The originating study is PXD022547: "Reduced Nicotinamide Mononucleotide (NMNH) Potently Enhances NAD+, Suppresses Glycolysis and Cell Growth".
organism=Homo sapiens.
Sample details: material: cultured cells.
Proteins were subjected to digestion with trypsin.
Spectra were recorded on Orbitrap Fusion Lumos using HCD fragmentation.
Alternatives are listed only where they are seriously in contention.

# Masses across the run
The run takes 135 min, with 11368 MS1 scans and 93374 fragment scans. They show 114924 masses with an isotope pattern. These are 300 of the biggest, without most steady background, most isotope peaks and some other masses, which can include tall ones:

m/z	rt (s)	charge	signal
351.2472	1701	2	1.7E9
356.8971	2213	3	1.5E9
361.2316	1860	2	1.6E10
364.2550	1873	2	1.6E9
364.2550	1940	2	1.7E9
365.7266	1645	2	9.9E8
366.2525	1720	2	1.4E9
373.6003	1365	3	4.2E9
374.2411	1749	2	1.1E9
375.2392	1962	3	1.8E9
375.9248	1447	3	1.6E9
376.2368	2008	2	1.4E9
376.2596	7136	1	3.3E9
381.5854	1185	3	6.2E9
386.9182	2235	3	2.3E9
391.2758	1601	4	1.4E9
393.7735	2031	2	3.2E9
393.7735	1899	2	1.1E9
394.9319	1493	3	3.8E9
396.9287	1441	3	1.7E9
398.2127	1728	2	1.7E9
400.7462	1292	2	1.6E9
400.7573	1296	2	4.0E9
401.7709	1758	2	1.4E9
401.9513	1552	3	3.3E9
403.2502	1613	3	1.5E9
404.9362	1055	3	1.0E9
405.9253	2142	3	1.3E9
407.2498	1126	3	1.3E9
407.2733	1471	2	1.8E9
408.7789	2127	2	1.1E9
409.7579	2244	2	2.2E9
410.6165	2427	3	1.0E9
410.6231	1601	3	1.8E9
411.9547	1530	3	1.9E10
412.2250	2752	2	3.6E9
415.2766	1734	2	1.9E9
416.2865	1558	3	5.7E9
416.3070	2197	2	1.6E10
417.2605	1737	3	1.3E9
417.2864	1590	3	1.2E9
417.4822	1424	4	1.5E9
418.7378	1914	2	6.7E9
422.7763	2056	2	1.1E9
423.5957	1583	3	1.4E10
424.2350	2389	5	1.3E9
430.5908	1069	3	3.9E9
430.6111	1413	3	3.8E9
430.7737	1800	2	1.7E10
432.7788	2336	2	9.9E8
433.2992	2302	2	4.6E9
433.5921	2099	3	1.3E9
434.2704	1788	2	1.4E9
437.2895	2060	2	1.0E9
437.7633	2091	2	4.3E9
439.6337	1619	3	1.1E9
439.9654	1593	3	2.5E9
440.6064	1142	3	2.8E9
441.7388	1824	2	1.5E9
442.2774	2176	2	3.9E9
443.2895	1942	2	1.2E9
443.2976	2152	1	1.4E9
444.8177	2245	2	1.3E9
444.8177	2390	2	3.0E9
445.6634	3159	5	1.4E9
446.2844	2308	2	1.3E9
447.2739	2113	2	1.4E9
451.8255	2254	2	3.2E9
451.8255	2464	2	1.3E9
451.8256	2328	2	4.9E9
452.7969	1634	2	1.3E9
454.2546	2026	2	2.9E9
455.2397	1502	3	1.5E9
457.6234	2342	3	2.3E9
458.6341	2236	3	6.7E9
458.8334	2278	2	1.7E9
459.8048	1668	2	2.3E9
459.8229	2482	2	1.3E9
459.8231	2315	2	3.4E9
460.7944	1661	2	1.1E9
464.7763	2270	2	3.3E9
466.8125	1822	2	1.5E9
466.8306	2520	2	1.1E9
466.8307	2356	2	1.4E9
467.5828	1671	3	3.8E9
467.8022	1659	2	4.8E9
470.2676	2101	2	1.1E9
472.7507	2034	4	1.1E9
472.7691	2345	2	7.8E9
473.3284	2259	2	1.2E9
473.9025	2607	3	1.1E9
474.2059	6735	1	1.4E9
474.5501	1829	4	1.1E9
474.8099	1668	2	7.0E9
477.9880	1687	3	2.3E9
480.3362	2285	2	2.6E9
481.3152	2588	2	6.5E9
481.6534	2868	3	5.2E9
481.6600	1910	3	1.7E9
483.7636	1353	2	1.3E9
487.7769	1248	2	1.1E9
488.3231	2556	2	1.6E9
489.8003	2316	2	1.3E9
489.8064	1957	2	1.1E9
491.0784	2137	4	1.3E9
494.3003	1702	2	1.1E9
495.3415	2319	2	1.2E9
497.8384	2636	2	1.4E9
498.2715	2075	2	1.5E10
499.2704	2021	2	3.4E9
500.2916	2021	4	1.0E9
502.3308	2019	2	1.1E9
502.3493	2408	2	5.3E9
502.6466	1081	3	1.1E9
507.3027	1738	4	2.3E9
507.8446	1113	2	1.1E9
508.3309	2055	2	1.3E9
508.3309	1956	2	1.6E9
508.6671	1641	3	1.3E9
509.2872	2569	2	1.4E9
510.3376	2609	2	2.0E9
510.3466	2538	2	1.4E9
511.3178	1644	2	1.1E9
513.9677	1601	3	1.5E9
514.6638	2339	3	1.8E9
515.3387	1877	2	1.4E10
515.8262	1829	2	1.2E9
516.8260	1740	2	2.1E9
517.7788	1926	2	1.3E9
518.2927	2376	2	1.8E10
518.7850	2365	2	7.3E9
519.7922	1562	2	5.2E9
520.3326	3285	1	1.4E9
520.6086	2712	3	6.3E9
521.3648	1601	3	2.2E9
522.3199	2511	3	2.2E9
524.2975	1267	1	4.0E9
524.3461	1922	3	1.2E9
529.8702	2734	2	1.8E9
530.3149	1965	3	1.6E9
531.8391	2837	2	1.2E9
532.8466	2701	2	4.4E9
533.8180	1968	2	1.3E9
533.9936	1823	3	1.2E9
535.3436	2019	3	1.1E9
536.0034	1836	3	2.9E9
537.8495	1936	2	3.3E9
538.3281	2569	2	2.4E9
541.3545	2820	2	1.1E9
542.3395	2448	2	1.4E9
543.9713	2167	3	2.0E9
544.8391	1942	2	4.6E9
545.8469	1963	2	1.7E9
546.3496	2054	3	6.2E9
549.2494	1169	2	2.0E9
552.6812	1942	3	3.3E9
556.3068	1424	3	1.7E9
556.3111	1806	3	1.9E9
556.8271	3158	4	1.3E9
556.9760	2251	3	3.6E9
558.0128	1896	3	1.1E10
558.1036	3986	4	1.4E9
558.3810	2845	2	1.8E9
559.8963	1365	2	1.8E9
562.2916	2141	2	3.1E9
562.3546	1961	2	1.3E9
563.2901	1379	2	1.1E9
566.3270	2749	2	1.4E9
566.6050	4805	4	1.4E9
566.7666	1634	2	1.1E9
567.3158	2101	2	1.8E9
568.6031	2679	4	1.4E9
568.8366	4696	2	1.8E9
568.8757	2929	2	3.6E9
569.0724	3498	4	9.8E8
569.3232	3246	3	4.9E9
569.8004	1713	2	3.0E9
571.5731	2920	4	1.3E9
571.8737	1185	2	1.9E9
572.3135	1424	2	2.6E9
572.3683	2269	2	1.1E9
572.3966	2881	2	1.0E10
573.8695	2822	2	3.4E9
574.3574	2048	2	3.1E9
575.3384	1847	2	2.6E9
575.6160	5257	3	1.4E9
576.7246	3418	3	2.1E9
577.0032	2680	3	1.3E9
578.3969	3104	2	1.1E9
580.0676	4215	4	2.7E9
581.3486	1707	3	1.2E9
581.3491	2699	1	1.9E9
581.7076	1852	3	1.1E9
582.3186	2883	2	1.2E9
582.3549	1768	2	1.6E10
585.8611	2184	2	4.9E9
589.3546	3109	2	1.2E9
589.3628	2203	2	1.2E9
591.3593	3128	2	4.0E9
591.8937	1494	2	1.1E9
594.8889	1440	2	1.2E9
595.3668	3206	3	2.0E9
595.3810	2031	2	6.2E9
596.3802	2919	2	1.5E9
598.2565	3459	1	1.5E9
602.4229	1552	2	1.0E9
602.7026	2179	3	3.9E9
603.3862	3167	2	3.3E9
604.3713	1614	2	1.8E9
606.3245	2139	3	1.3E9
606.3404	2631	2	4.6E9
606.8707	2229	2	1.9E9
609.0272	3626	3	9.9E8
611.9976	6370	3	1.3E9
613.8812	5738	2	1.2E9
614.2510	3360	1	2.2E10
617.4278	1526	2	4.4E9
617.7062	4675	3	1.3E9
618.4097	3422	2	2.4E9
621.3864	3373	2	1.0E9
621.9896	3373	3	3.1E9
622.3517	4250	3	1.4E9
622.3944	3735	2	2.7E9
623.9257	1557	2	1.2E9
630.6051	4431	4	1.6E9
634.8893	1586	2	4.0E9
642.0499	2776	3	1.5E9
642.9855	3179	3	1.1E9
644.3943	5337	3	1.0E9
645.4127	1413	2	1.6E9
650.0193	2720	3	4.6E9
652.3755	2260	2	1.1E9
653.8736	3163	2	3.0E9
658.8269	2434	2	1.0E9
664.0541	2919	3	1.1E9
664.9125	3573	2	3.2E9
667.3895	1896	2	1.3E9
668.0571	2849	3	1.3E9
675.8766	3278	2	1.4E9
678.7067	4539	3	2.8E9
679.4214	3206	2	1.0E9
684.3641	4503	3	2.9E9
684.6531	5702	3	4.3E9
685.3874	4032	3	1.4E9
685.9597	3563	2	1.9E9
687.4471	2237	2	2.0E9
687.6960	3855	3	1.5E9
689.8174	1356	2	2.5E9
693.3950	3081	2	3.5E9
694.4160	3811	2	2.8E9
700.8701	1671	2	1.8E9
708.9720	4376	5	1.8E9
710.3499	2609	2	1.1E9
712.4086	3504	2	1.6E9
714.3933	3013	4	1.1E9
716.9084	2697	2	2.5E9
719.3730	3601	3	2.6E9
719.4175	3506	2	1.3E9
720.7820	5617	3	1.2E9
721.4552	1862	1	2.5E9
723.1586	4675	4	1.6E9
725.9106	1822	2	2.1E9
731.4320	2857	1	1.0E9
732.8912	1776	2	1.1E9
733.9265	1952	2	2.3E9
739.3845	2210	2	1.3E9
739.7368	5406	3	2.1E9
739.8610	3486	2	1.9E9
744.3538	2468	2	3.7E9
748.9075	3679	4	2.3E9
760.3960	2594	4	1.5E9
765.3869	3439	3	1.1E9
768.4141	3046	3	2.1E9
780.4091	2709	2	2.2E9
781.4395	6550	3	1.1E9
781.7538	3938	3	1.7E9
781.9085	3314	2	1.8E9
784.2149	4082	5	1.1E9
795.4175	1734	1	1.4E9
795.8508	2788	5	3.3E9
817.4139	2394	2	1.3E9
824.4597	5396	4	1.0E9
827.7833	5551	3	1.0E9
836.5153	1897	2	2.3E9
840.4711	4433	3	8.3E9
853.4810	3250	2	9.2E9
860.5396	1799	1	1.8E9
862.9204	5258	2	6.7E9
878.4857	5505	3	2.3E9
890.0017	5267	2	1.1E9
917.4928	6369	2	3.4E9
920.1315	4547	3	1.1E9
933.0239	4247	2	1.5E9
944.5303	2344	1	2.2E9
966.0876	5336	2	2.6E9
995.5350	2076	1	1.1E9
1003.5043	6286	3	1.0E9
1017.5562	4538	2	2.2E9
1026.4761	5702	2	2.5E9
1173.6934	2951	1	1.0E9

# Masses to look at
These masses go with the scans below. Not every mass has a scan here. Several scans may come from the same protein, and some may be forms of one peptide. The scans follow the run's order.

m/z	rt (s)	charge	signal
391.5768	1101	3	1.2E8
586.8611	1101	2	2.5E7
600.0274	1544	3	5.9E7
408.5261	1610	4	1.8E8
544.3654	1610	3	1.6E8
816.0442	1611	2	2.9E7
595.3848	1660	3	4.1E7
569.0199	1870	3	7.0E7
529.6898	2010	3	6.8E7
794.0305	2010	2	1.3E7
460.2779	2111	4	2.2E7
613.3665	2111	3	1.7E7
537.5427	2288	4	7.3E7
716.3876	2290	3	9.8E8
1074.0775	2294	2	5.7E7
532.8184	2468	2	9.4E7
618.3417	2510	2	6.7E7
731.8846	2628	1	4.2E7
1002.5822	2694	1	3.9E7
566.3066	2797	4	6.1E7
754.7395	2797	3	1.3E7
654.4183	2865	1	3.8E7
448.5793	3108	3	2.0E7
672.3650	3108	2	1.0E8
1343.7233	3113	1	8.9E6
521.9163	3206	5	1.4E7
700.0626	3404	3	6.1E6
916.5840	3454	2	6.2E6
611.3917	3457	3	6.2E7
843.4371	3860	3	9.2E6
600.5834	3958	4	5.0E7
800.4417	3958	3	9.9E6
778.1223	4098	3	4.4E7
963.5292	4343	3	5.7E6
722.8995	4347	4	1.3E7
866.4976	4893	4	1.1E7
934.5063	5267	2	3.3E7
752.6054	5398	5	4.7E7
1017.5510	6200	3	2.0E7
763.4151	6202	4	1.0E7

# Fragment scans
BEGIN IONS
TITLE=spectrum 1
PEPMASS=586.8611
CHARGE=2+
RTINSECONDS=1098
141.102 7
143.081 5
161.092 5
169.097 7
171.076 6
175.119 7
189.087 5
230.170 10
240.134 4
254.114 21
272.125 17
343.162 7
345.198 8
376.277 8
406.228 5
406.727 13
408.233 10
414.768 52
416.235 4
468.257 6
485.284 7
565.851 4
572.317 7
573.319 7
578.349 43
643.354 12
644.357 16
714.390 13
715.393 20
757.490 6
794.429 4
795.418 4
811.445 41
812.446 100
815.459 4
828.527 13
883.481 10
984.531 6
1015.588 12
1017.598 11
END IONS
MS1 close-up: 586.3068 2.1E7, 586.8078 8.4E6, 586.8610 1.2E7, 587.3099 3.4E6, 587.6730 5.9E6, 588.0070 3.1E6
Top candidate: (tmt)-DAPAGRK(tmt) (prob. 0.85)
From: Large ribosomal subunit protein uL2 (RPL8, P62917)
Ions assigned:
230.170: intact tag
240.134: internal-APA
345.198: b_1
376.277: y_1
414.768: y_6++
416.235: b_2
578.349: precursor-NH3++
757.490: y_5
828.527: y_6

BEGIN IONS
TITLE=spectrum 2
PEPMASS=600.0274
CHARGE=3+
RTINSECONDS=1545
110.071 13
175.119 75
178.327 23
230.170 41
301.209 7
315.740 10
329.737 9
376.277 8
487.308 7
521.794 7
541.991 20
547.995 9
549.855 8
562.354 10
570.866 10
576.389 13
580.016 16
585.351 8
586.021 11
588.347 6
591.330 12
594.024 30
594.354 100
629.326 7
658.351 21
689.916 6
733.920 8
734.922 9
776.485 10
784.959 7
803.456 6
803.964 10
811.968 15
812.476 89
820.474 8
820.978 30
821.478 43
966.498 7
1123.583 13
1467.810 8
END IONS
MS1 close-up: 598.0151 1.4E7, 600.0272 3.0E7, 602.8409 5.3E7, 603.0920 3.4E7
Top candidate: (tmt)-AK(tmt)PTGARPSALDR (prob. 0.90)
From: WD repeat-containing protein 46 (WDR46, O15213)
Ions assigned:
175.119: y_1
230.170: intact tag
301.209: b_1
329.737: b_2++
562.354: b_7-NH3++
570.866: b_7++
594.024: precursor-H2O+++
594.354: precursor-NH3+++
658.351: y_6
689.916: b_10-NH3++
803.964: b_12-NH3++
812.476: b_12++
1123.583: y_11-NH3

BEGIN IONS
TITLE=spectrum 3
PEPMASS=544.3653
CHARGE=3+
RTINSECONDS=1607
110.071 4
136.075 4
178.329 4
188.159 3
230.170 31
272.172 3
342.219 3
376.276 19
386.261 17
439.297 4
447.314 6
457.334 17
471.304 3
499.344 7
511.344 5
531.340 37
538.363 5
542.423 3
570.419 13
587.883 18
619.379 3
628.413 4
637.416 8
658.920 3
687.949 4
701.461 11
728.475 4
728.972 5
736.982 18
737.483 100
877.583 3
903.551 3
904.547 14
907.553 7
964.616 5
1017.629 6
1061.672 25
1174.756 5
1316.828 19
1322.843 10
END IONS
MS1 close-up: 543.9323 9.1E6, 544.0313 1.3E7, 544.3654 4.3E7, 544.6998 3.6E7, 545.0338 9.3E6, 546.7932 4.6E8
Top candidate: VK(tmt)LPSGSK(tmt)K(tmt) (prob. 0.99)
From: Large ribosomal subunit protein uL2 (RPL8, P62917)
Ions assigned:
230.170: intact tag
376.276: y_1
439.297: y_4++
457.334: b_2
511.344: y_8+++
531.340: y_6++
538.363: precursor-H2O+++
542.423: a_3
570.419: b_3
587.883: y_7++
628.413: b_8++
737.483: b_5-NH3
877.583: y_4
964.616: y_5
1061.672: y_6
1174.756: y_7

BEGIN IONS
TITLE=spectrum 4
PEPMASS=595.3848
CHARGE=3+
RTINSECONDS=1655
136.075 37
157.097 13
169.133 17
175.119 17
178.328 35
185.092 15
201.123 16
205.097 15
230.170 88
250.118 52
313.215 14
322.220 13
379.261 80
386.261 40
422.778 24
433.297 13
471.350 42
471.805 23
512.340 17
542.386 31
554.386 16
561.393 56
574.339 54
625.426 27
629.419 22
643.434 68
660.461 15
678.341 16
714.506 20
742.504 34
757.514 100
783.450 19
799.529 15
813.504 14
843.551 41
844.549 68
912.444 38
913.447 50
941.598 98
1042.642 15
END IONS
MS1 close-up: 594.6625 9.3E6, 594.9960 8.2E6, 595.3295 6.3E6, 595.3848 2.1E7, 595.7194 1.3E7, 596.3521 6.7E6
Top candidate: (tmt)-VGTTRVPLTGPVK(tmt) as its M+1 isotope (prob. 0.30)
From: Sarcoplasmic/endoplasmic reticulum calcium ATPase 1 (ATP2A1, O14983), if the peptide is right
Ions assigned:
230.170: intact tag
386.261: b_2
554.386: y_3-H2O
629.419: y_4
843.551: y_6
844.549: y_6 iso1

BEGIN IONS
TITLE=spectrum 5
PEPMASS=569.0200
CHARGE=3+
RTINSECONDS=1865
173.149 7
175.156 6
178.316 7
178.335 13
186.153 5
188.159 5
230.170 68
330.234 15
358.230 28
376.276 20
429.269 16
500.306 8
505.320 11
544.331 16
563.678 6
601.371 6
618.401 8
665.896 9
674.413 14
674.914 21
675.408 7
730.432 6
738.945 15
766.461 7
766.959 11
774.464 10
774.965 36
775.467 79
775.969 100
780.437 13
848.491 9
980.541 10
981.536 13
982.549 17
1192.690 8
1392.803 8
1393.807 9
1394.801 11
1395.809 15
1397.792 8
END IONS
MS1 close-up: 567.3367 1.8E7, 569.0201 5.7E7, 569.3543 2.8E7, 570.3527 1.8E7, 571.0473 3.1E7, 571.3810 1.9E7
Top candidate: (tmt)-QAAK(tmt)TEIEK(tmt) (prob. 0.99)
From: Proteasome subunit alpha type-3 (PSMA3, P25788)
Ions assigned:
230.170: intact tag
330.234: a_1
358.230: b_1
376.276: y_1
429.269: b_2
500.306: b_3
505.320: y_2
544.331: b_6++
601.371: y_3-NH3
618.401: y_3
665.896: y_8-NH3++
674.413: y_8++
674.914: y_8++ iso1
730.432: y_4-NH3
848.491: y_5

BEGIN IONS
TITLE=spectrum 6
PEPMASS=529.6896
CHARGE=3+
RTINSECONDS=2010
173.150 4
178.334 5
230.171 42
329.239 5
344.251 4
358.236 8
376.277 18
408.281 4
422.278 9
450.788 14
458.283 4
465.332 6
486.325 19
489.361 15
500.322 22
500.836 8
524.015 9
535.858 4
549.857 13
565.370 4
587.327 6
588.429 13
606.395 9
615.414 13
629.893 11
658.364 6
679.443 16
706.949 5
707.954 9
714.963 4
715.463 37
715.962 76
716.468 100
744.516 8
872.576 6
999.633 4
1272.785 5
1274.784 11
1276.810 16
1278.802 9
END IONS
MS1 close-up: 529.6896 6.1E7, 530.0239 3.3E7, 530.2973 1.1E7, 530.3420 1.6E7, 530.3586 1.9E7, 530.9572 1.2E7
Top candidate: (tmt)-QK(tmt)QGVVLK(tmt) (prob. 0.99)
From: Interferon-induced, double-stranded RNA-activated protein kinase (EIF2AK2, P19525)
Ions assigned:
230.171: intact tag
344.251: y_4++
376.277: y_1
422.278: b_3++
450.788: b_4++
489.361: y_2
500.322: b_5++
524.015: precursor-NH3+++
549.857: b_6++
588.429: y_3
606.395: b_7++
615.414: y_7++
744.516: y_5
872.576: y_6
999.633: b_5

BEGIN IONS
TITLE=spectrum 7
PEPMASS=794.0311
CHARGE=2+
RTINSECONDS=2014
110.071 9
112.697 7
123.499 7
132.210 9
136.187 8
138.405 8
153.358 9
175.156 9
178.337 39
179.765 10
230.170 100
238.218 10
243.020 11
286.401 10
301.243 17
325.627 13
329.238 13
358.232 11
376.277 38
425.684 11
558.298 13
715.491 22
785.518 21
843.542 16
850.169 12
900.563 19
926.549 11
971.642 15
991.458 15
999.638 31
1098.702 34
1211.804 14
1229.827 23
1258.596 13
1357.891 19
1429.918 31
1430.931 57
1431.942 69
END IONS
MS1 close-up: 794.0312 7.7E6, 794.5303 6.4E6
Top candidate: (tmt)-QK(tmt)QGVVLK(tmt) (prob. 0.99)
From: Interferon-induced, double-stranded RNA-activated protein kinase (EIF2AK2, P19525)
Ions assigned:
230.170: intact tag
358.232: b_1
376.277: y_1
715.491: b_2
785.518: precursor-NH3++
843.542: b_3
900.563: b_4
971.642: a_5
999.638: b_5
1098.702: b_6
1211.804: b_7
1229.827: y_7

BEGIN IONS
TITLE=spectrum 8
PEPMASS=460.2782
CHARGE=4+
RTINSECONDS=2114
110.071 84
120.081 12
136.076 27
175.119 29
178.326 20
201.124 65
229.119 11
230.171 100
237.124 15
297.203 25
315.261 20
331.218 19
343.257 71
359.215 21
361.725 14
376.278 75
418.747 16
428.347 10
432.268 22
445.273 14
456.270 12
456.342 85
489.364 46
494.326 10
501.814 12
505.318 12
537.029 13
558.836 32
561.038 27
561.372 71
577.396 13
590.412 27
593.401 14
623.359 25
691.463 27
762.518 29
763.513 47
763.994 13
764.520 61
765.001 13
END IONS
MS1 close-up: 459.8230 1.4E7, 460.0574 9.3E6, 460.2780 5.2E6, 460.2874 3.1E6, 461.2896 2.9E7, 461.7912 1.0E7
Top candidate: (tmt)-IIHENIVEK(tmt)ER (prob. 0.99)
From: Centromere protein N (CENPN, Q96H22)
Ions assigned:
110.071: Imm-H
175.119: y_1
230.171: intact tag
297.203: b_3++
315.261: a_1
331.218: y_3++
343.257: b_1
361.725: b_4++
418.747: b_5++
428.347: a_2
445.273: y_5++
456.342: b_2
501.814: y_6++
558.836: y_7++
593.401: b_3
623.359: y_8++

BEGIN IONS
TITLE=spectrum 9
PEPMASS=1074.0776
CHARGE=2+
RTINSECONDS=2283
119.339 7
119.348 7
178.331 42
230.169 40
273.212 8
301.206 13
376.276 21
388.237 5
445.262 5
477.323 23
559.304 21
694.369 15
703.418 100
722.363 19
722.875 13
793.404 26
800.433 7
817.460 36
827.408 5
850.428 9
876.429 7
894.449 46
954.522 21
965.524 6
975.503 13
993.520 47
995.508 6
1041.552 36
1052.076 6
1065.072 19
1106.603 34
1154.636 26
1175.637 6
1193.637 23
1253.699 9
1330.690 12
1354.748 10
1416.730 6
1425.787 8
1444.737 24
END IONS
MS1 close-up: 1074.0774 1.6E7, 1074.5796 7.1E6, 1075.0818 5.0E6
Top candidate: (tmt)-ASGNYATVISHNPETK(tmt) (prob. 0.99)
From: Large ribosomal subunit protein uL2 (RPL8, P62917)
Ions assigned:
230.169: intact tag
273.212: a_1
301.206: b_1
376.276: y_1
388.237: b_2
445.262: b_3
477.323: y_2
559.304: b_4
694.369: a_5
703.418: y_4
722.363: b_5
722.875: b_12++
793.404: b_6
800.433: y_5-NH3
817.460: y_5
827.408: b_14-NH3++
894.449: b_7
954.522: y_6
965.524: a_8
975.503: b_8-H2O
993.520: b_8
1041.552: y_7
1065.072: precursor-H2O++
1106.603: b_9
1154.636: y_8
1175.637: b_10-H2O
1193.637: b_10
1253.699: y_9
1330.690: b_11
1354.748: y_10
1425.787: y_11
1444.737: b_12

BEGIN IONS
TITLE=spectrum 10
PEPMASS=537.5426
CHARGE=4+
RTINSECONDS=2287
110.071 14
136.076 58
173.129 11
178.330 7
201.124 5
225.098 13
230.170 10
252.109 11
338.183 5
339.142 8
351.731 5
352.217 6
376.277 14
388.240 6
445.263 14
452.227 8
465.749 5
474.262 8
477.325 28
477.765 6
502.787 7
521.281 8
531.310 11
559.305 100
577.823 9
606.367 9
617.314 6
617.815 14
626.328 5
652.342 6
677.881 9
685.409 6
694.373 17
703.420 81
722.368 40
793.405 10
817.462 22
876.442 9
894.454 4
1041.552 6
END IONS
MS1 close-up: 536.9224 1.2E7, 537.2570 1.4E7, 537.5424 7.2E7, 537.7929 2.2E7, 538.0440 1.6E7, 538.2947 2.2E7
The same neutral mass as scan 9, at another charge and at about the same time. Recurring here: scan 9's b_5, b_6, b_7, y_1, y_2, y_4, y_5 and y_7.
Top candidate: (tmt)-ASGNYATVISHNPETK(tmt) (prob. 0.99)
From: Large ribosomal subunit protein uL2 (RPL8, P62917)
Ions assigned:
110.071: Imm-H
136.076: Imm-Y
173.129: internal-TV-CO
201.124: internal-TV
225.098: internal-SH
230.170: intact tag
252.109: internal-HN
338.183: internal-ISH
339.142: internal-SHN
352.217: y_4++
376.277: y_1
388.240: b_2
445.263: b_3
452.227: internal-ISHN
477.325: y_2
477.765: y_6++
521.281: y_7++
531.310: a_4
559.305: b_4
577.823: y_8++
606.367: y_3
677.881: y_10++
685.409: y_4-H2O
694.373: a_5
703.420: y_4
722.368: b_5
793.405: b_6
817.462: y_5
876.442: b_7-H2O
894.454: b_7
1041.552: y_7

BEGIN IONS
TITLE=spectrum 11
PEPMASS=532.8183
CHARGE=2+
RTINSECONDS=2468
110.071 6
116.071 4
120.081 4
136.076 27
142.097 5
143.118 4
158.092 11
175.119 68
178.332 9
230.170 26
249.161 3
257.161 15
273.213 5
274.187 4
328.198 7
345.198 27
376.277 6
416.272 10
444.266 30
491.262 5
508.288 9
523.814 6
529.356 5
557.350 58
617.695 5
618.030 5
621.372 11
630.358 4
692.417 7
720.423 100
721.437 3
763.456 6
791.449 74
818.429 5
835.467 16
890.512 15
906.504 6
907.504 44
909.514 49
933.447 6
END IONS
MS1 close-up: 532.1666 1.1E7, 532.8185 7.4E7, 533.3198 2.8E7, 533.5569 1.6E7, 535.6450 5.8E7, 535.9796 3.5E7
Top candidate: (tmt)-DVIYAVR (prob. 0.99)
From: Amidophosphoribosyltransferase (PPAT, Q06203)
Ions assigned:
136.076: Imm-Y
158.092: y_1-NH3
175.119: y_1
230.170: intact tag
257.161: y_2-NH3
274.187: y_2
328.198: y_3-NH3
345.198: b_1
416.272: a_2
444.266: b_2
491.262: y_4-NH3
508.288: y_4
523.814: precursor-H2O++
529.356: a_3
557.350: b_3
621.372: y_5
763.456: a_5
791.449: b_5
890.512: b_6

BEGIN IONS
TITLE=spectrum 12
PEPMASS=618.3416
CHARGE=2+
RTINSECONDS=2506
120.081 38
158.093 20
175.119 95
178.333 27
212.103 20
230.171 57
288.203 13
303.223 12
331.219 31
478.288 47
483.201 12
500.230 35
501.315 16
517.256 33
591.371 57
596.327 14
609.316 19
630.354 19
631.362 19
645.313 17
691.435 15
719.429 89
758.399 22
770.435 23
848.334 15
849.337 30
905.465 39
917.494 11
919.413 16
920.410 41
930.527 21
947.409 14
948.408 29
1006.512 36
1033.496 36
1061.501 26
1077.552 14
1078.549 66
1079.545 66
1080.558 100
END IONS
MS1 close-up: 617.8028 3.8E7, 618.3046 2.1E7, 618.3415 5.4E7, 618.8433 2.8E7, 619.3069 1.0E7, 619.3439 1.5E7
Top candidate: (tmt)-TFIQPNMR (prob. 0.99)
From: Amidophosphoribosyltransferase (PPAT, Q06203)
Ions assigned:
120.081: Imm-F
158.093: y_1-NH3
175.119: y_1
212.103: internal-PN
230.171: intact tag
303.223: a_1
331.219: b_1
478.288: b_2
500.230: y_4-NH3
517.256: y_4
591.371: b_3
645.313: y_5
691.435: a_4
719.429: b_4
758.399: y_6
905.465: y_7
930.527: b_6

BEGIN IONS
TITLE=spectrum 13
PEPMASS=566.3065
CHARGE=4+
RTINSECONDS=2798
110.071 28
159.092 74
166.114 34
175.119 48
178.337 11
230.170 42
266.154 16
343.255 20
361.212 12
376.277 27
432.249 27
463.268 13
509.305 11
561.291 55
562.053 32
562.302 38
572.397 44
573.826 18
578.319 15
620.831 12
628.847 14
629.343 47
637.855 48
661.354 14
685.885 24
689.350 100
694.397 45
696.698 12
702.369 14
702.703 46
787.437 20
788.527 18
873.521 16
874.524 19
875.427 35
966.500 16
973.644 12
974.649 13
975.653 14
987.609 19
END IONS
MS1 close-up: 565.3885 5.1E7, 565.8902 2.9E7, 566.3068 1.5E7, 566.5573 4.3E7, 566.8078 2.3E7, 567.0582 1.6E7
Top candidate: (tmt)-MAEQWLQEK(tmt)EAERR (prob. 0.99)
From: Transcription elongation factor SPT6 (SUPT6H, Q7KZ85)
Ions assigned:
159.092: Imm-W
166.114: y_2++
175.119: y_1
230.170: intact tag
266.154: y_4++
361.212: b_1
432.249: b_2
463.268: y_9+++
509.305: y_6++
561.291: b_3
562.053: precursor-NH3++++
562.302: precursor-NH3++++ iso1
573.826: y_7++
628.847: y_8-H2O++
629.343: y_8-NH3++
637.855: y_8++
661.354: a_4
685.885: y_9-NH3++
689.350: b_4
694.397: y_9++
696.698: b_13+++
787.437: y_10++
875.427: b_5
966.500: b_12++

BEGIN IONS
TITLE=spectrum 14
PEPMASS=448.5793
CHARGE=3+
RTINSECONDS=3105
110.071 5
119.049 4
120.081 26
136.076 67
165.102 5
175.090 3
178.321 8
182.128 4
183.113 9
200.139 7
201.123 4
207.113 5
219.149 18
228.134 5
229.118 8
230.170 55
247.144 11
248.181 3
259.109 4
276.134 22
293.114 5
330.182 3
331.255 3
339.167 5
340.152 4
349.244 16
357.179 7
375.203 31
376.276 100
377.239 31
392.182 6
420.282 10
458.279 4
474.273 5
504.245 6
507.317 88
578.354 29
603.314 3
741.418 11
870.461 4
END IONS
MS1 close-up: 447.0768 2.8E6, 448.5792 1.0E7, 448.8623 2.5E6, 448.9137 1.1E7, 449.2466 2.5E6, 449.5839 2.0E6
Top candidate: VFQVEYAMK(tmt) (prob. 0.99)
From: Proteasome subunit alpha type-3 (PSMA3, P25788)
Ions assigned:
120.081: Imm-F
136.076: Imm-Y
200.139: internal-QV-CO
201.123: internal-VE-CO
219.149: a_2
228.134: internal-QV
229.118: internal-VE
230.170: intact tag
247.144: b_2
276.134: internal-FQ
293.114: internal-EY
339.167: internal-QVE-H2O
357.179: internal-QVE
375.203: b_3
376.276: y_1
392.182: internal-VEY
474.273: b_4
504.245: internal-FQVE
507.317: y_2
578.354: y_3
603.314: b_5
741.418: y_4
870.461: y_5

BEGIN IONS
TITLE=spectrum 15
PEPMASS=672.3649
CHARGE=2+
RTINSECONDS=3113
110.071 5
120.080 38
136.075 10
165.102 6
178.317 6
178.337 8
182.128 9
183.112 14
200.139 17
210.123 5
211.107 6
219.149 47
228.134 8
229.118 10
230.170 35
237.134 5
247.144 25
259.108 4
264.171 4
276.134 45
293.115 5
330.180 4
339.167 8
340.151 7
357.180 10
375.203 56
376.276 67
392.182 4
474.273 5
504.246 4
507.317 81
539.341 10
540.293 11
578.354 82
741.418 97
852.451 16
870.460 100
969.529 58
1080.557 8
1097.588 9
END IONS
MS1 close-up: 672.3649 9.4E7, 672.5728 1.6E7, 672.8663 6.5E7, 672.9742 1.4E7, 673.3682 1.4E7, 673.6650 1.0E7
Same neutral mass as scan 14, at another charge and at about the same time. Shared peaks include scan 14's b_2, b_3, b_4, y_1, y_2, y_3, y_4 and y_5.
Top candidate: VFQVEYAMK(tmt) (prob. 0.99)
From: Proteasome subunit alpha type-3 (PSMA3, P25788)
Ions assigned:
120.080: Imm-F
136.075: Imm-Y
200.139: internal-QV-CO
211.107: internal-VE-H2O
219.149: a_2
228.134: internal-QV
229.118: internal-VE
230.170: intact tag
247.144: b_2
276.134: internal-FQ
293.115: internal-EY
339.167: internal-QVE-H2O
357.180: internal-QVE
375.203: b_3
376.276: y_1
392.182: internal-VEY
474.273: b_4
504.246: internal-FQVE
507.317: y_2
540.293: y_7-H2O++
578.354: y_3
741.418: y_4
852.451: y_5-H2O
870.460: y_5
969.529: y_6
1080.557: y_7-NH3
1097.588: y_7

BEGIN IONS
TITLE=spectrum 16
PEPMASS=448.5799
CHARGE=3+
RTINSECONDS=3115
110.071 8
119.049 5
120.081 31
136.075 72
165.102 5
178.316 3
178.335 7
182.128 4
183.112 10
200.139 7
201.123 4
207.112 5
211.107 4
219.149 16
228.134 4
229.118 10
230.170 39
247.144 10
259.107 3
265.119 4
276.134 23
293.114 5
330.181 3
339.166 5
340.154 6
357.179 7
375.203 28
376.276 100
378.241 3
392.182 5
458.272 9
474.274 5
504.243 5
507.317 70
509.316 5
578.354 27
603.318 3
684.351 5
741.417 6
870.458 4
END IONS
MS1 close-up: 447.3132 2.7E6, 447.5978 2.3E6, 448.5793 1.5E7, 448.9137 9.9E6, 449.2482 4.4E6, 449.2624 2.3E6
Same precursor as scan 14 and at about the same time. Shared peaks include that scan's b_3, b_4, b_5, y_1, y_2, y_3, y_4 and y_5.
Top candidate: VFQVEYAMK(tmt) (prob. 0.99)
From: Proteasome subunit alpha type-3 (PSMA3, P25788)
Ions assigned:
120.081: Imm-F
136.075: Imm-Y
200.139: internal-QV-CO
201.123: internal-VE-CO
211.107: internal-VE-H2O
219.149: a_2
228.134: internal-QV
229.118: internal-VE
230.170: intact tag
247.144: b_2
265.119: internal-EY-CO
276.134: internal-FQ
293.114: internal-EY
339.166: internal-QVE-H2O
357.179: internal-QVE
375.203: b_3
376.276: y_1
392.182: internal-VEY
474.274: b_4
504.243: internal-FQVE
507.317: y_2
578.354: y_3
603.318: b_5
741.417: y_4
870.458: y_5

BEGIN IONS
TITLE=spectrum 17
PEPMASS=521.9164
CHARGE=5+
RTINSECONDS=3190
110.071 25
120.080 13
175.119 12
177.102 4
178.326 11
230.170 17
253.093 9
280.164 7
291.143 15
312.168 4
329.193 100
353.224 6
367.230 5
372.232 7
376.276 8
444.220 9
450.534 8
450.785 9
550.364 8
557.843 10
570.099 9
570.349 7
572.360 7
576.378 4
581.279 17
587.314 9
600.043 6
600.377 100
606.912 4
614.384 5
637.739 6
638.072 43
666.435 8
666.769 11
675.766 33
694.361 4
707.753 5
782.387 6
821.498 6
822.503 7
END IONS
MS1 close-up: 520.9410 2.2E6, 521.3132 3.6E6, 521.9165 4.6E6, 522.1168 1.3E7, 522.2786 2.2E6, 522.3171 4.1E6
Top candidate: (tmt)-HGYIK(tmt)GIVK(tmt)DIIHDPGR (prob. 0.99)
From: Large ribosomal subunit protein uL2 (RPL8, P62917)
Ions assigned:
110.071: Imm-H
175.119: y_1
230.170: intact tag
253.093: internal-HD
291.143: y_5++
312.168: y_3-NH3
329.193: y_3
353.224: b_5+++
367.230: b_1
372.232: b_6+++
444.220: y_4
557.843: b_6++
572.360: internal-VK(tmt)D
581.279: y_5
587.314: b_3
600.377: b_10+++
614.384: b_7++
638.072: b_11+++
675.766: b_12+++
694.361: y_6

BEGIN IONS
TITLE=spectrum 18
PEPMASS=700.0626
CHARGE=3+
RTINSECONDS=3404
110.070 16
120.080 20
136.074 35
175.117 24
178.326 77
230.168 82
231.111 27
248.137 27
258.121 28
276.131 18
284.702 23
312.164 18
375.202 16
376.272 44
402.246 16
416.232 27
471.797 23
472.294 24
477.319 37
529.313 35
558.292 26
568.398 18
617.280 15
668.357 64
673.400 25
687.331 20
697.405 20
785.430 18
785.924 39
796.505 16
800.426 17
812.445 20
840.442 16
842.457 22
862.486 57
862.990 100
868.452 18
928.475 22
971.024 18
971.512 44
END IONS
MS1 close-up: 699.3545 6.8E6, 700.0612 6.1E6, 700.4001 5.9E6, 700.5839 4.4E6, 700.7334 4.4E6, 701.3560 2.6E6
Top candidate: (tmt)-GEIPWSQELRPEAK(tmt) (prob. 0.75)
From: 3-phosphoinositide-dependent protein kinase 1 (PDPK1, O15530), if the peptide is right
Ions assigned:
230.168: intact tag
376.272: y_1
416.232: b_2
471.797: y_6++
529.313: b_3
673.400: y_4
785.430: y_11++
812.445: b_5

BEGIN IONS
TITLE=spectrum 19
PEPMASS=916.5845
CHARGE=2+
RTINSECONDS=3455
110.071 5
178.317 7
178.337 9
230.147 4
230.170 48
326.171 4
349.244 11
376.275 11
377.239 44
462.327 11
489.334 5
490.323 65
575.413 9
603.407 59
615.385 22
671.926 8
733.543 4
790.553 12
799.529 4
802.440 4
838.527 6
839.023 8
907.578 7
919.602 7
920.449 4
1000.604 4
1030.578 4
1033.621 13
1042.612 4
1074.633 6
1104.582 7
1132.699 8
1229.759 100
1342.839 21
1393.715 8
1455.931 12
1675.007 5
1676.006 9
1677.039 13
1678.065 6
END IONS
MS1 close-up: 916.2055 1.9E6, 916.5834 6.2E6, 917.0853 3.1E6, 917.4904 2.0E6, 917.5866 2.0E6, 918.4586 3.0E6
Top candidate: (tmt)-FILPVNEGK(tmt)K(tmt) (prob. 0.99)
From: Ribosome maturation protein SBDS (SBDS, Q9Y3A5)
Ions assigned:
230.170: intact tag
349.244: a_1
376.275: y_1
377.239: b_1
462.327: a_2
490.323: b_2
575.413: a_3
603.407: b_3
615.385: y_7++
671.926: y_8++
790.553: y_3
799.529: b_5
907.578: precursor-H2O++
919.602: y_4
1042.612: b_7
1132.699: y_6
1229.759: y_7
1342.839: y_8
1455.931: y_9

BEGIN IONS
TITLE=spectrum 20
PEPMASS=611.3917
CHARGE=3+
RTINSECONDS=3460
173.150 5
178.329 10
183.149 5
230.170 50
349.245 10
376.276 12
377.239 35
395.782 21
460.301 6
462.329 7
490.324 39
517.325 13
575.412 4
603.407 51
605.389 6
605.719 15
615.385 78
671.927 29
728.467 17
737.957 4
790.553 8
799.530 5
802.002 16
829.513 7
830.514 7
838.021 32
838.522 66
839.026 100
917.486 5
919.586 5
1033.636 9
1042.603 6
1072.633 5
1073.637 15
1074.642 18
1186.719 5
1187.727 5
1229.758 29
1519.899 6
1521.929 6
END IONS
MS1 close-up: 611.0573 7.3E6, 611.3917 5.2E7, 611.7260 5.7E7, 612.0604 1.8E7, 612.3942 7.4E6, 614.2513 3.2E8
Same neutral mass as scan 19, in a different charge state and at about the same time. Recurring here: scan 19's b_3, b_5, b_7, y_1, y_3, y_7, y_7++ and y_8++.
Top candidate: (tmt)-FILPVNEGK(tmt)K(tmt) (prob. 0.99)
From: Ribosome maturation protein SBDS (SBDS, Q9Y3A5)
Ions assigned:
230.170: intact tag
349.245: a_1
376.276: y_1
377.239: b_1
395.782: y_3++
460.301: y_4++
462.329: a_2
490.324: b_2
517.325: y_5++
575.412: a_3
603.407: b_3
605.389: precursor-H2O+++
605.719: precursor-NH3+++
615.385: y_7++
671.927: y_8++
728.467: y_9++
790.553: y_3
799.530: b_5
1033.636: y_5
1042.603: b_7
1229.758: y_7

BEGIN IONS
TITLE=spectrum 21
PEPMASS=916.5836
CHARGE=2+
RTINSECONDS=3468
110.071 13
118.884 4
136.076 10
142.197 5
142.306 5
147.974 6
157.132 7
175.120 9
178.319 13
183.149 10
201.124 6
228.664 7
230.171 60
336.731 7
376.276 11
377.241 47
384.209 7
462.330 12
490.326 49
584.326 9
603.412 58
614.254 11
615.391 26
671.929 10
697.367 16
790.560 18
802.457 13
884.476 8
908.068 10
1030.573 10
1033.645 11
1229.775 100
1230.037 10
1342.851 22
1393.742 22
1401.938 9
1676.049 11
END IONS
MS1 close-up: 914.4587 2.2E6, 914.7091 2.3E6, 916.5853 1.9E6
Same neutral mass as scan 20, in a different charge state and at about the same time. The peaks in common include that scan's b_2, b_3, y_1, y_3, y_5, y_7, y_7++ and y_8++.
Top candidate: (tmt)-FILPVNEGK(tmt)K(tmt) (prob. 0.99)
From: Ribosome maturation protein SBDS (SBDS, Q9Y3A5)
Ions assigned:
230.171: intact tag
376.276: y_1
377.241: b_1
462.330: a_2
490.326: b_2
603.412: b_3
615.391: y_7++
671.929: y_8++
790.560: y_3
908.068: precursor-NH3++
1033.645: y_5
1229.775: y_7
1342.851: y_8

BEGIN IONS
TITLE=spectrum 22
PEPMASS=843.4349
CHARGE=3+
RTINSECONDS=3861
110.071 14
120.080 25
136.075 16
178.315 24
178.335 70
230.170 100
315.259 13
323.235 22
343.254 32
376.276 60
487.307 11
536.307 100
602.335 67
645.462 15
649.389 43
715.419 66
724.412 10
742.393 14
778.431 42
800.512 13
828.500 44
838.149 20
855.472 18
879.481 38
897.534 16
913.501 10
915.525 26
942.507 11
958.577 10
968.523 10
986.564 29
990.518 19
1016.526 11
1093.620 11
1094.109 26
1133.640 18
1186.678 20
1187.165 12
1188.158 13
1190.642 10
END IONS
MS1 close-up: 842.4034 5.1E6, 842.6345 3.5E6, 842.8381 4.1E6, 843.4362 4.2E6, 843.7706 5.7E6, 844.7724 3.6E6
Top candidate: K(tmt)EDLISAFGTDDQTEIC(cam)K(tmt) (prob. 0.99)
From: Ribosome maturation protein SBDS (SBDS, Q9Y3A5)
Ions assigned:
120.080: Imm-F
230.170: intact tag
376.276: y_1
487.307: b_2
536.307: y_2
602.335: b_3
649.389: y_3
715.419: b_4
778.431: y_4
800.512: a_5
828.500: b_5
879.481: y_5
897.534: b_6-H2O
915.525: b_6
958.577: a_7
986.564: b_7
990.518: y_6-NH3
1133.640: b_8
1190.642: b_9

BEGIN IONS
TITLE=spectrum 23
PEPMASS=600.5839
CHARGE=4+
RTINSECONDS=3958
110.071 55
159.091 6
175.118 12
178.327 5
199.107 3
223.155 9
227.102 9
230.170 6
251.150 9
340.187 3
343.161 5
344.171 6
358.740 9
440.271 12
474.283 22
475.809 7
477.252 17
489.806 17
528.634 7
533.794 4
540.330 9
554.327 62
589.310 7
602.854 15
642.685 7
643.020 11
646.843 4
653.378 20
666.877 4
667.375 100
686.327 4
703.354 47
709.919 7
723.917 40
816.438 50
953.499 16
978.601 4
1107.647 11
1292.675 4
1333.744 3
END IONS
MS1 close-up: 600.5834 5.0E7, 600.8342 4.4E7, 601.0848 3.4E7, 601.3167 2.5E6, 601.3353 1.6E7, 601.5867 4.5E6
Top candidate: (tmt)-K(tmt)EYVEPELHINDLWR (prob. 0.99)
From: Transcription elongation factor SPT6 (SUPT6H, Q7KZ85)
Ions assigned:
110.071: Imm-H
159.091: Imm-W
175.118: y_1
199.107: internal-EP-CO
223.155: internal-LH-CO
227.102: internal-EP
230.170: intact tag
251.150: internal-LH
340.187: internal-PEL
343.161: internal-IND
344.171: y_2-NH3
358.740: b_2++
440.271: b_3++
474.283: y_3
477.252: y_7++
489.806: b_4++
528.634: b_9+++
533.794: y_8++
554.327: b_5++
589.310: y_4
602.854: b_6++
642.685: b_12+++
643.020: b_12+++ iso1
646.843: y_10++
667.375: b_7++
686.327: y_5-NH3
703.354: y_5
723.917: b_8++
816.438: y_6
953.499: y_7
978.601: b_4
1107.647: b_5
1292.675: y_10
1333.744: b_7

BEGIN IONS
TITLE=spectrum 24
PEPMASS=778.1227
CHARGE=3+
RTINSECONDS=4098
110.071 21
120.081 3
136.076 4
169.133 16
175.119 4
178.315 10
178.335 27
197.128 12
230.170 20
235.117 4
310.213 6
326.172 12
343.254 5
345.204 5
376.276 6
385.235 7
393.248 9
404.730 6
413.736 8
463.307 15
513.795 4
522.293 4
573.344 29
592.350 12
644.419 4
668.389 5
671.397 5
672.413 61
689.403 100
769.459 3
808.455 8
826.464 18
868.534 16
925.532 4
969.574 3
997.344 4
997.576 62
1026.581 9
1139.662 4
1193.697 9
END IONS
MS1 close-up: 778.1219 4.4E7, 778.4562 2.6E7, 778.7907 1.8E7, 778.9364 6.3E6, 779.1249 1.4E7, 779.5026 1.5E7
Top candidate: (tmt)-LTEVPVEPVLTVHPESK(tmt) (prob. 0.99)
From: Pinin (PNN, Q9H307)
Ions assigned:
110.071: Imm-H
169.133: internal-VP-CO
197.128: internal-VP
230.170: intact tag
235.117: internal-HP
310.213: internal-PVL
326.172: internal-EVP
343.254: b_1
345.204: y_4++
376.276: y_1
404.730: y_5-H2O++
413.736: y_5++
463.307: y_2
513.795: y_7++
522.293: internal-PVEPV
573.344: b_3
592.350: y_3
644.419: a_4
668.389: y_10++
671.397: y_4-H2O
672.413: b_4
689.403: y_4
769.459: b_5
808.455: y_5-H2O
826.464: y_5
868.534: b_6
925.532: y_6
997.576: b_7
1026.581: y_7
1139.662: y_8
1193.697: b_9

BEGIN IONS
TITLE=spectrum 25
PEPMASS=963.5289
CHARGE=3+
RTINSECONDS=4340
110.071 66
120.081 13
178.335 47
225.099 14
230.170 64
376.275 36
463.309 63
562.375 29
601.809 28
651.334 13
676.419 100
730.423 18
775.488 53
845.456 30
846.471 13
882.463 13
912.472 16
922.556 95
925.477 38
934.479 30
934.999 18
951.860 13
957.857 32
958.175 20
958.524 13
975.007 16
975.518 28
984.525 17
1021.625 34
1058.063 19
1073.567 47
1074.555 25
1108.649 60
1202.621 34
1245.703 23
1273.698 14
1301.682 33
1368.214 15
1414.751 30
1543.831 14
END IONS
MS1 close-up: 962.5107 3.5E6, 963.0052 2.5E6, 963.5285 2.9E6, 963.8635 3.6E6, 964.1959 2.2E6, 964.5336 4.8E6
Top candidate: SGVEK(tmt)DLDEVLQTHSVFVNVSK(tmt) (prob. 0.99)
From: Ribosome maturation protein SBDS (SBDS, Q9Y3A5)
Ions assigned:
110.071: Imm-H
120.081: Imm-F
225.099: internal-HS
230.170: intact tag
376.275: y_1
463.309: y_2
562.375: y_3
601.809: b_9++
651.334: b_10++
676.419: y_4
730.423: b_5
775.488: y_5
845.456: b_6
882.463: b_14-NH3++
922.556: y_6
925.477: b_15-H2O++
934.479: b_15++
957.857: precursor-NH3+++
958.524: b_7
975.007: b_16-H2O++
975.518: b_16-NH3++
1021.625: y_7
1073.567: b_8
1108.649: y_8
1202.621: b_9
1245.703: y_9
1301.682: b_10
1414.751: b_11

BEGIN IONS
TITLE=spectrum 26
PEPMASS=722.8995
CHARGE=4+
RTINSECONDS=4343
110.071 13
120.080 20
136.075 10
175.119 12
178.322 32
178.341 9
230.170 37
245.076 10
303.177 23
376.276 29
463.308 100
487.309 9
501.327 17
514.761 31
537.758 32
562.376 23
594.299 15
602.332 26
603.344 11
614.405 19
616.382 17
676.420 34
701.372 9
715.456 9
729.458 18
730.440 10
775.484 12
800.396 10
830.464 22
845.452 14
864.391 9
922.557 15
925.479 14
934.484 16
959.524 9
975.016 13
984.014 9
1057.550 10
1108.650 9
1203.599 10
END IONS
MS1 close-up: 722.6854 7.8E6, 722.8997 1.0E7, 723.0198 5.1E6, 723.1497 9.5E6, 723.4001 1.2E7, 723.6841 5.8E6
Same neutral mass as scan 25, at another charge and at about the same time. Recurring here: scan 25's b_15++, y_1, y_2, y_3, y_4, y_5, y_6 and y_8.
Top candidate: SGVEK(tmt)DLDEVLQTHSVFVNVSK(tmt) (prob. 0.90)
From: Ribosome maturation protein SBDS (SBDS, Q9Y3A5)
Ions assigned:
110.071: Imm-H
120.080: Imm-F
230.170: intact tag
245.076: internal-DE
376.276: y_1
463.308: y_2
487.309: internal-EK(tmt)
562.376: y_3
602.332: internal-EK(tmt)D
676.420: y_4
775.484: y_5
845.452: b_6
922.557: y_6
925.479: b_15-H2O++
934.484: b_15++
975.016: b_16-H2O++
984.014: b_16++
1057.550: b_17++
1108.650: y_8

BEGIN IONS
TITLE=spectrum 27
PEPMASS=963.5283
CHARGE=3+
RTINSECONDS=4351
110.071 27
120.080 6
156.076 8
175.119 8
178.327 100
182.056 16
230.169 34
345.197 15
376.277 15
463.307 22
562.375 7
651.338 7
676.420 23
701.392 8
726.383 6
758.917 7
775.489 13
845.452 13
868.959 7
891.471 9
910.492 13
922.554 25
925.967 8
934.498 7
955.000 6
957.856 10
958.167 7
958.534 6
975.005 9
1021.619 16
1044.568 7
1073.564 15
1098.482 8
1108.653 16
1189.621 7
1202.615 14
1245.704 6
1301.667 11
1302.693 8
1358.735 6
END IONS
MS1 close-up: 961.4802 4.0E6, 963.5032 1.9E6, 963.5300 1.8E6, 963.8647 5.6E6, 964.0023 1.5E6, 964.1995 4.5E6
Same precursor as scan 25 and at about the same time. Shared peaks include that scan's y_2, y_3, y_4, y_5, y_6, y_7, y_8 and y_9.
Top candidate: SGVEK(tmt)DLDEVLQTHSVFVNVSK(tmt) (prob. 0.99)
From: Ribosome maturation protein SBDS (SBDS, Q9Y3A5)
Ions assigned:
110.071: Imm-H
120.080: Imm-F
230.169: intact tag
376.277: y_1
463.307: y_2
562.375: y_3
651.338: b_10++
676.420: y_4
775.489: y_5
845.452: b_6
922.554: y_6
925.967: b_15-NH3++
934.498: b_15++
957.856: precursor-NH3+++
958.534: b_7
975.005: b_16-H2O++
1021.619: y_7
1073.564: b_8
1108.653: y_8
1202.615: b_9
1245.704: y_9
1301.667: b_10

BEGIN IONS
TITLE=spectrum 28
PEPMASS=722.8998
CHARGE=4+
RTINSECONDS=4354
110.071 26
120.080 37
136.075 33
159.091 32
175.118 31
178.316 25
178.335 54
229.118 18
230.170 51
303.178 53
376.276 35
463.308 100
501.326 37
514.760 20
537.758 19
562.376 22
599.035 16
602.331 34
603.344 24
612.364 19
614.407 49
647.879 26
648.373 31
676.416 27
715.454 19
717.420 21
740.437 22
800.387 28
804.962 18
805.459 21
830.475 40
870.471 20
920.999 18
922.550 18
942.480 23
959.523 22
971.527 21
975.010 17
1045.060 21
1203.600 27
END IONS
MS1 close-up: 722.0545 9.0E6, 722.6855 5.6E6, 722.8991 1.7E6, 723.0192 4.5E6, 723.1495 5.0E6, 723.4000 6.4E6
Same precursor as scan 26 and at about the same time. Recurring here: scan 26's y_1, y_2, y_3, y_4 and y_6.
Top candidate: SGVEK(tmt)DLDEVLQTHSVFVNVSK(tmt) (prob. 0.60)
From: Ribosome maturation protein SBDS (SBDS, Q9Y3A5), if the peptide is right
Ions assigned:
110.071: Imm-H
120.080: Imm-F
230.170: intact tag
376.276: y_1
463.308: y_2
562.376: y_3
602.331: internal-EK(tmt)D
676.416: y_4
922.550: y_6
975.010: b_16-H2O++

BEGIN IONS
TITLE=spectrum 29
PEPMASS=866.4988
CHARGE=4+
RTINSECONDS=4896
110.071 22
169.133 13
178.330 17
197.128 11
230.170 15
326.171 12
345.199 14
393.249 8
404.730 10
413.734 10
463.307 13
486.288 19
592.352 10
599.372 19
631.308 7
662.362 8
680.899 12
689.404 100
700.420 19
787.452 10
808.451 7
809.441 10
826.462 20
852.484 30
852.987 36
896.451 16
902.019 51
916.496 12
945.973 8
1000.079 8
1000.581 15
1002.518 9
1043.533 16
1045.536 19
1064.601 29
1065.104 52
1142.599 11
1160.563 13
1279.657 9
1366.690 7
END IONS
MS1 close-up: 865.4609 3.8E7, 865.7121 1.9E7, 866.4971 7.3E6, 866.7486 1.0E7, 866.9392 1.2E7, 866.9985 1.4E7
Compared with scan 24, this peptide measures about 1130.62 Da heavier. The peaks in common include that scan's y_2, y_3, y_4, y_5 and y_5++.
Top candidate: (tmt)-DFPVESVK(tmt)LTEVPVEPVLTVHPESK(tmt) (prob. 0.90)
From: Pinin (PNN, Q9H307)
Ions assigned:
110.071: Imm-H
169.133: internal-PV-CO
197.128: internal-PV
230.170: intact tag
326.171: internal-PVE
345.199: b_1
404.730: y_5-H2O++
413.734: y_5++
463.307: y_2
592.352: y_3
680.899: b_8++
689.404: y_4
808.451: y_5-H2O
809.441: y_5-NH3
826.462: y_5
852.484: b_11++
852.987: b_11++ iso1
902.019: b_12++
1000.079: b_14++
1000.581: b_14++ iso1
1064.601: b_15++
1065.104: b_15++ iso1
Probably co-isolated: (tmt)-AGQLTSEEDTLSLVTADHSHVFSFGGYPLR (4+, m/z 866.69): b_3 486.288, b_4 599.372, y_6 662.362, b_5 700.420, b_6 787.452, b_7 916.496, y_9 1043.533, b_8 1045.536, y_10 1142.599, b_9 1160.563, y_11 1279.657, y_12 1366.690

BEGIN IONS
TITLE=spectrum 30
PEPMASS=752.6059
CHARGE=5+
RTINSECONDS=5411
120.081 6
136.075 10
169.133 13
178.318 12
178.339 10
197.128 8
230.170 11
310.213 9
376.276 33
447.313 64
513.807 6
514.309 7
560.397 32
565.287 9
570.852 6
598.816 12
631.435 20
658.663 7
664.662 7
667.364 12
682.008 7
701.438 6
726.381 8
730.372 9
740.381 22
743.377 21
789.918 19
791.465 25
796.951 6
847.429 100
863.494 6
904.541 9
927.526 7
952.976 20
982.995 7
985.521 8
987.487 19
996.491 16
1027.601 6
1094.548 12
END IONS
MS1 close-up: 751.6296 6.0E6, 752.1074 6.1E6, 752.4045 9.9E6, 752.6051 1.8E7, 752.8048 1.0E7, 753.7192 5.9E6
Top candidate: none found

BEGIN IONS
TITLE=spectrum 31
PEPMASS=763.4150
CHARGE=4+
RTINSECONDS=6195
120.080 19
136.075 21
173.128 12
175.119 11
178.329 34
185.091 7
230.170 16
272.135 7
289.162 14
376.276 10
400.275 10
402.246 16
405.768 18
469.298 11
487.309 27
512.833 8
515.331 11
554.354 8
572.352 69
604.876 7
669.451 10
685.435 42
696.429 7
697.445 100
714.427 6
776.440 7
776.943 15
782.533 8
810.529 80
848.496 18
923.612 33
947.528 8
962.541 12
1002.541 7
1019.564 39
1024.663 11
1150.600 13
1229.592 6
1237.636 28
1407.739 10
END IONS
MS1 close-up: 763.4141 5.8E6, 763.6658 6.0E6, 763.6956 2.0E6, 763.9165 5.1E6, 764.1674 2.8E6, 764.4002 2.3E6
Top candidate: (tmt)-AVSPLLLTTTNSSEGLSMGNYIGLINR (prob. 0.99)
From: Interferon-induced, double-stranded RNA-activated protein kinase (EIF2AK2, P19525)
Ions assigned:
136.075: Imm-Y
175.119: y_1
185.091: internal-SP
230.170: intact tag
272.135: y_2-NH3
289.162: y_2
400.275: b_2
402.246: y_3
469.298: b_3-H2O
487.309: b_3
515.331: y_4
572.352: y_5
669.451: a_5
685.435: y_6
697.445: b_5
782.533: a_6
810.529: b_6
848.496: y_7
923.612: b_7
962.541: y_8
1002.541: y_9-NH3
1019.564: y_9
1024.663: b_8
1150.600: y_10
1237.636: y_11
1407.739: y_13

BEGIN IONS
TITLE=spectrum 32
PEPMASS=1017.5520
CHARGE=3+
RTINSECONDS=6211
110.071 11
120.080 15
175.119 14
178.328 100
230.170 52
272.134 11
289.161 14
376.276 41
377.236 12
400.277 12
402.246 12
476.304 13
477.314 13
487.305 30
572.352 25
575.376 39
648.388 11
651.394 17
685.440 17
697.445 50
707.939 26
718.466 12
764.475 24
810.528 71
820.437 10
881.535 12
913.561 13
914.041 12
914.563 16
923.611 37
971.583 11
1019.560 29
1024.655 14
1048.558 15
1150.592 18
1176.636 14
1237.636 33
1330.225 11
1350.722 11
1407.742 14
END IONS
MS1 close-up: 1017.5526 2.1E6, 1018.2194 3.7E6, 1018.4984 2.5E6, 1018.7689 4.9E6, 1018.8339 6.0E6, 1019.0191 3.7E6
Same neutral mass as scan 31, at another charge and at about the same time. Recurring here: that scan's y_2, y_3, y_5, y_6, y_9, y_10, y_11 and y_13.
Top candidate: (tmt)-AVSPLLLTTTNSSEGLSMGNYIGLINR (prob. 0.99)
From: Interferon-induced, double-stranded RNA-activated protein kinase (EIF2AK2, P19525)
Ions assigned:
175.119: y_1
230.170: intact tag
272.134: y_2-NH3
289.161: y_2
400.277: b_2
402.246: y_3
487.305: b_3
572.352: y_5
685.440: y_6
697.445: b_5
810.528: b_6
923.611: b_7
1019.560: y_9
1024.655: b_8
1150.592: y_10
1237.636: y_11
1350.722: y_12
1407.742: y_13

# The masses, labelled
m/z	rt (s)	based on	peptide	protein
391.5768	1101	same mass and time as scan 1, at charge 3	(tmt)-DAPAGRK(tmt)	RPL8
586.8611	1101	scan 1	(tmt)-DAPAGRK(tmt)	RPL8
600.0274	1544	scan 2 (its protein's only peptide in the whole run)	(tmt)-AK(tmt)PTGARPSALDR	WDR46 (rests on one peptide)
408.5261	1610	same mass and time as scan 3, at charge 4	VK(tmt)LPSGSK(tmt)K(tmt)	RPL8
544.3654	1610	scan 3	VK(tmt)LPSGSK(tmt)K(tmt)	RPL8
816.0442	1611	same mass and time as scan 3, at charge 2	VK(tmt)LPSGSK(tmt)K(tmt)	RPL8
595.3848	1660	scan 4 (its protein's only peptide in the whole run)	(tmt)-VGTTRVPLTGPVK(tmt) as its M+1 isotope (only a guess)	ATP2A1, if the peptide is right (rests on one peptide)
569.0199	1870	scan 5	(tmt)-QAAK(tmt)TEIEK(tmt)	PSMA3
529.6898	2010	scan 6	(tmt)-QK(tmt)QGVVLK(tmt)	EIF2AK2
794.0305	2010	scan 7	(tmt)-QK(tmt)QGVVLK(tmt)	EIF2AK2
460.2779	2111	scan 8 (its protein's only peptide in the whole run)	(tmt)-IIHENIVEK(tmt)ER	CENPN (rests on one peptide)
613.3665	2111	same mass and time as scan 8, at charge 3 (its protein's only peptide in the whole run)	(tmt)-IIHENIVEK(tmt)ER	CENPN (rests on one peptide)
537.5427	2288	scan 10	(tmt)-ASGNYATVISHNPETK(tmt)	RPL8
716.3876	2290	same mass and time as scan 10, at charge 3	(tmt)-ASGNYATVISHNPETK(tmt)	RPL8
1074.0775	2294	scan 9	(tmt)-ASGNYATVISHNPETK(tmt)	RPL8
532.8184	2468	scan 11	(tmt)-DVIYAVR	PPAT
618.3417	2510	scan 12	(tmt)-TFIQPNMR	PPAT
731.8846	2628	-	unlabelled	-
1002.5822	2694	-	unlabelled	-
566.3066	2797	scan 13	(tmt)-MAEQWLQEK(tmt)EAERR	SUPT6H
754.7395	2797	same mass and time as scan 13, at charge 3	(tmt)-MAEQWLQEK(tmt)EAERR	SUPT6H
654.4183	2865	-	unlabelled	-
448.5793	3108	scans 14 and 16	VFQVEYAMK(tmt)	PSMA3
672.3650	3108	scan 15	VFQVEYAMK(tmt)	PSMA3
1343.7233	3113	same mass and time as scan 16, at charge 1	VFQVEYAMK(tmt)	PSMA3
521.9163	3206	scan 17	(tmt)-HGYIK(tmt)GIVK(tmt)DIIHDPGR	RPL8
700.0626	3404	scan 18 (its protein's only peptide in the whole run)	(tmt)-GEIPWSQELRPEAK(tmt) (uncertain)	PDPK1, if the peptide is right (rests on one peptide)
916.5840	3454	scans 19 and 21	(tmt)-FILPVNEGK(tmt)K(tmt)	SBDS
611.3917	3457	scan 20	(tmt)-FILPVNEGK(tmt)K(tmt)	SBDS
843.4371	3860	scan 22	K(tmt)EDLISAFGTDDQTEIC(cam)K(tmt)	SBDS
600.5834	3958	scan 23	(tmt)-K(tmt)EYVEPELHINDLWR	SUPT6H
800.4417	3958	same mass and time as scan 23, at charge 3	(tmt)-K(tmt)EYVEPELHINDLWR	SUPT6H
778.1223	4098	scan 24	(tmt)-LTEVPVEPVLTVHPESK(tmt)	PNN
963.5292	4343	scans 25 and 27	SGVEK(tmt)DLDEVLQTHSVFVNVSK(tmt)	SBDS
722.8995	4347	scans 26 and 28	SGVEK(tmt)DLDEVLQTHSVFVNVSK(tmt)	SBDS
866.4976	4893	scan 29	(tmt)-DFPVESVK(tmt)LTEVPVEPVLTVHPESK(tmt)	PNN
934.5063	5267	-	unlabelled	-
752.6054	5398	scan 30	unlabelled	-
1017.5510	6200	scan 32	(tmt)-AVSPLLLTTTNSSEGLSMGNYIGLINR	EIF2AK2
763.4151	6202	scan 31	(tmt)-AVSPLLLTTTNSSEGLSMGNYIGLINR	EIF2AK2

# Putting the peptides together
- Scans 1, 3, 9, 10 and 17: 4 peptides of Large ribosomal subunit protein uL2 (RPL8, P62917). These scans cover residues 38-54, 129-144, 148-156 and 228-234 of its 257 residues.
- Scans 5, 14, 15 and 16: 2 peptides of Proteasome subunit alpha type-3 (PSMA3, P25788). These scans cover residues 21-29 and 171-179 of its 255 residues.
- Scans 6, 7, 31 and 32: 2 peptides of Interferon-induced, double-stranded RNA-activated protein kinase (EIF2AK2, P19525). These scans cover residues 19-26 and 81-107 of its 551 residues.
- Scans 11 and 12: 2 peptides of Amidophosphoribosyltransferase (PPAT, Q06203). These scans cover residues 192-198 and 356-363 of its 517 residues.
- Scans 13 and 23: 2 peptides of Transcription elongation factor SPT6 (SUPT6H, Q7KZ85). These scans cover residues 381-395 and 1677-1690 of its 1726 residues.
- Scans 19, 20, 21, 22, 25, 26 and 27: 3 peptides of Ribosome maturation protein SBDS (SBDS, Q9Y3A5). These scans cover residues 41-62, 68-85 and 176-185 of its 250 residues. Scan 28 may belong here too.
- Scans 24 and 29: 2 peptides of Pinin (PNN, Q9H307). These scans cover residues 529-553 of its 717 residues.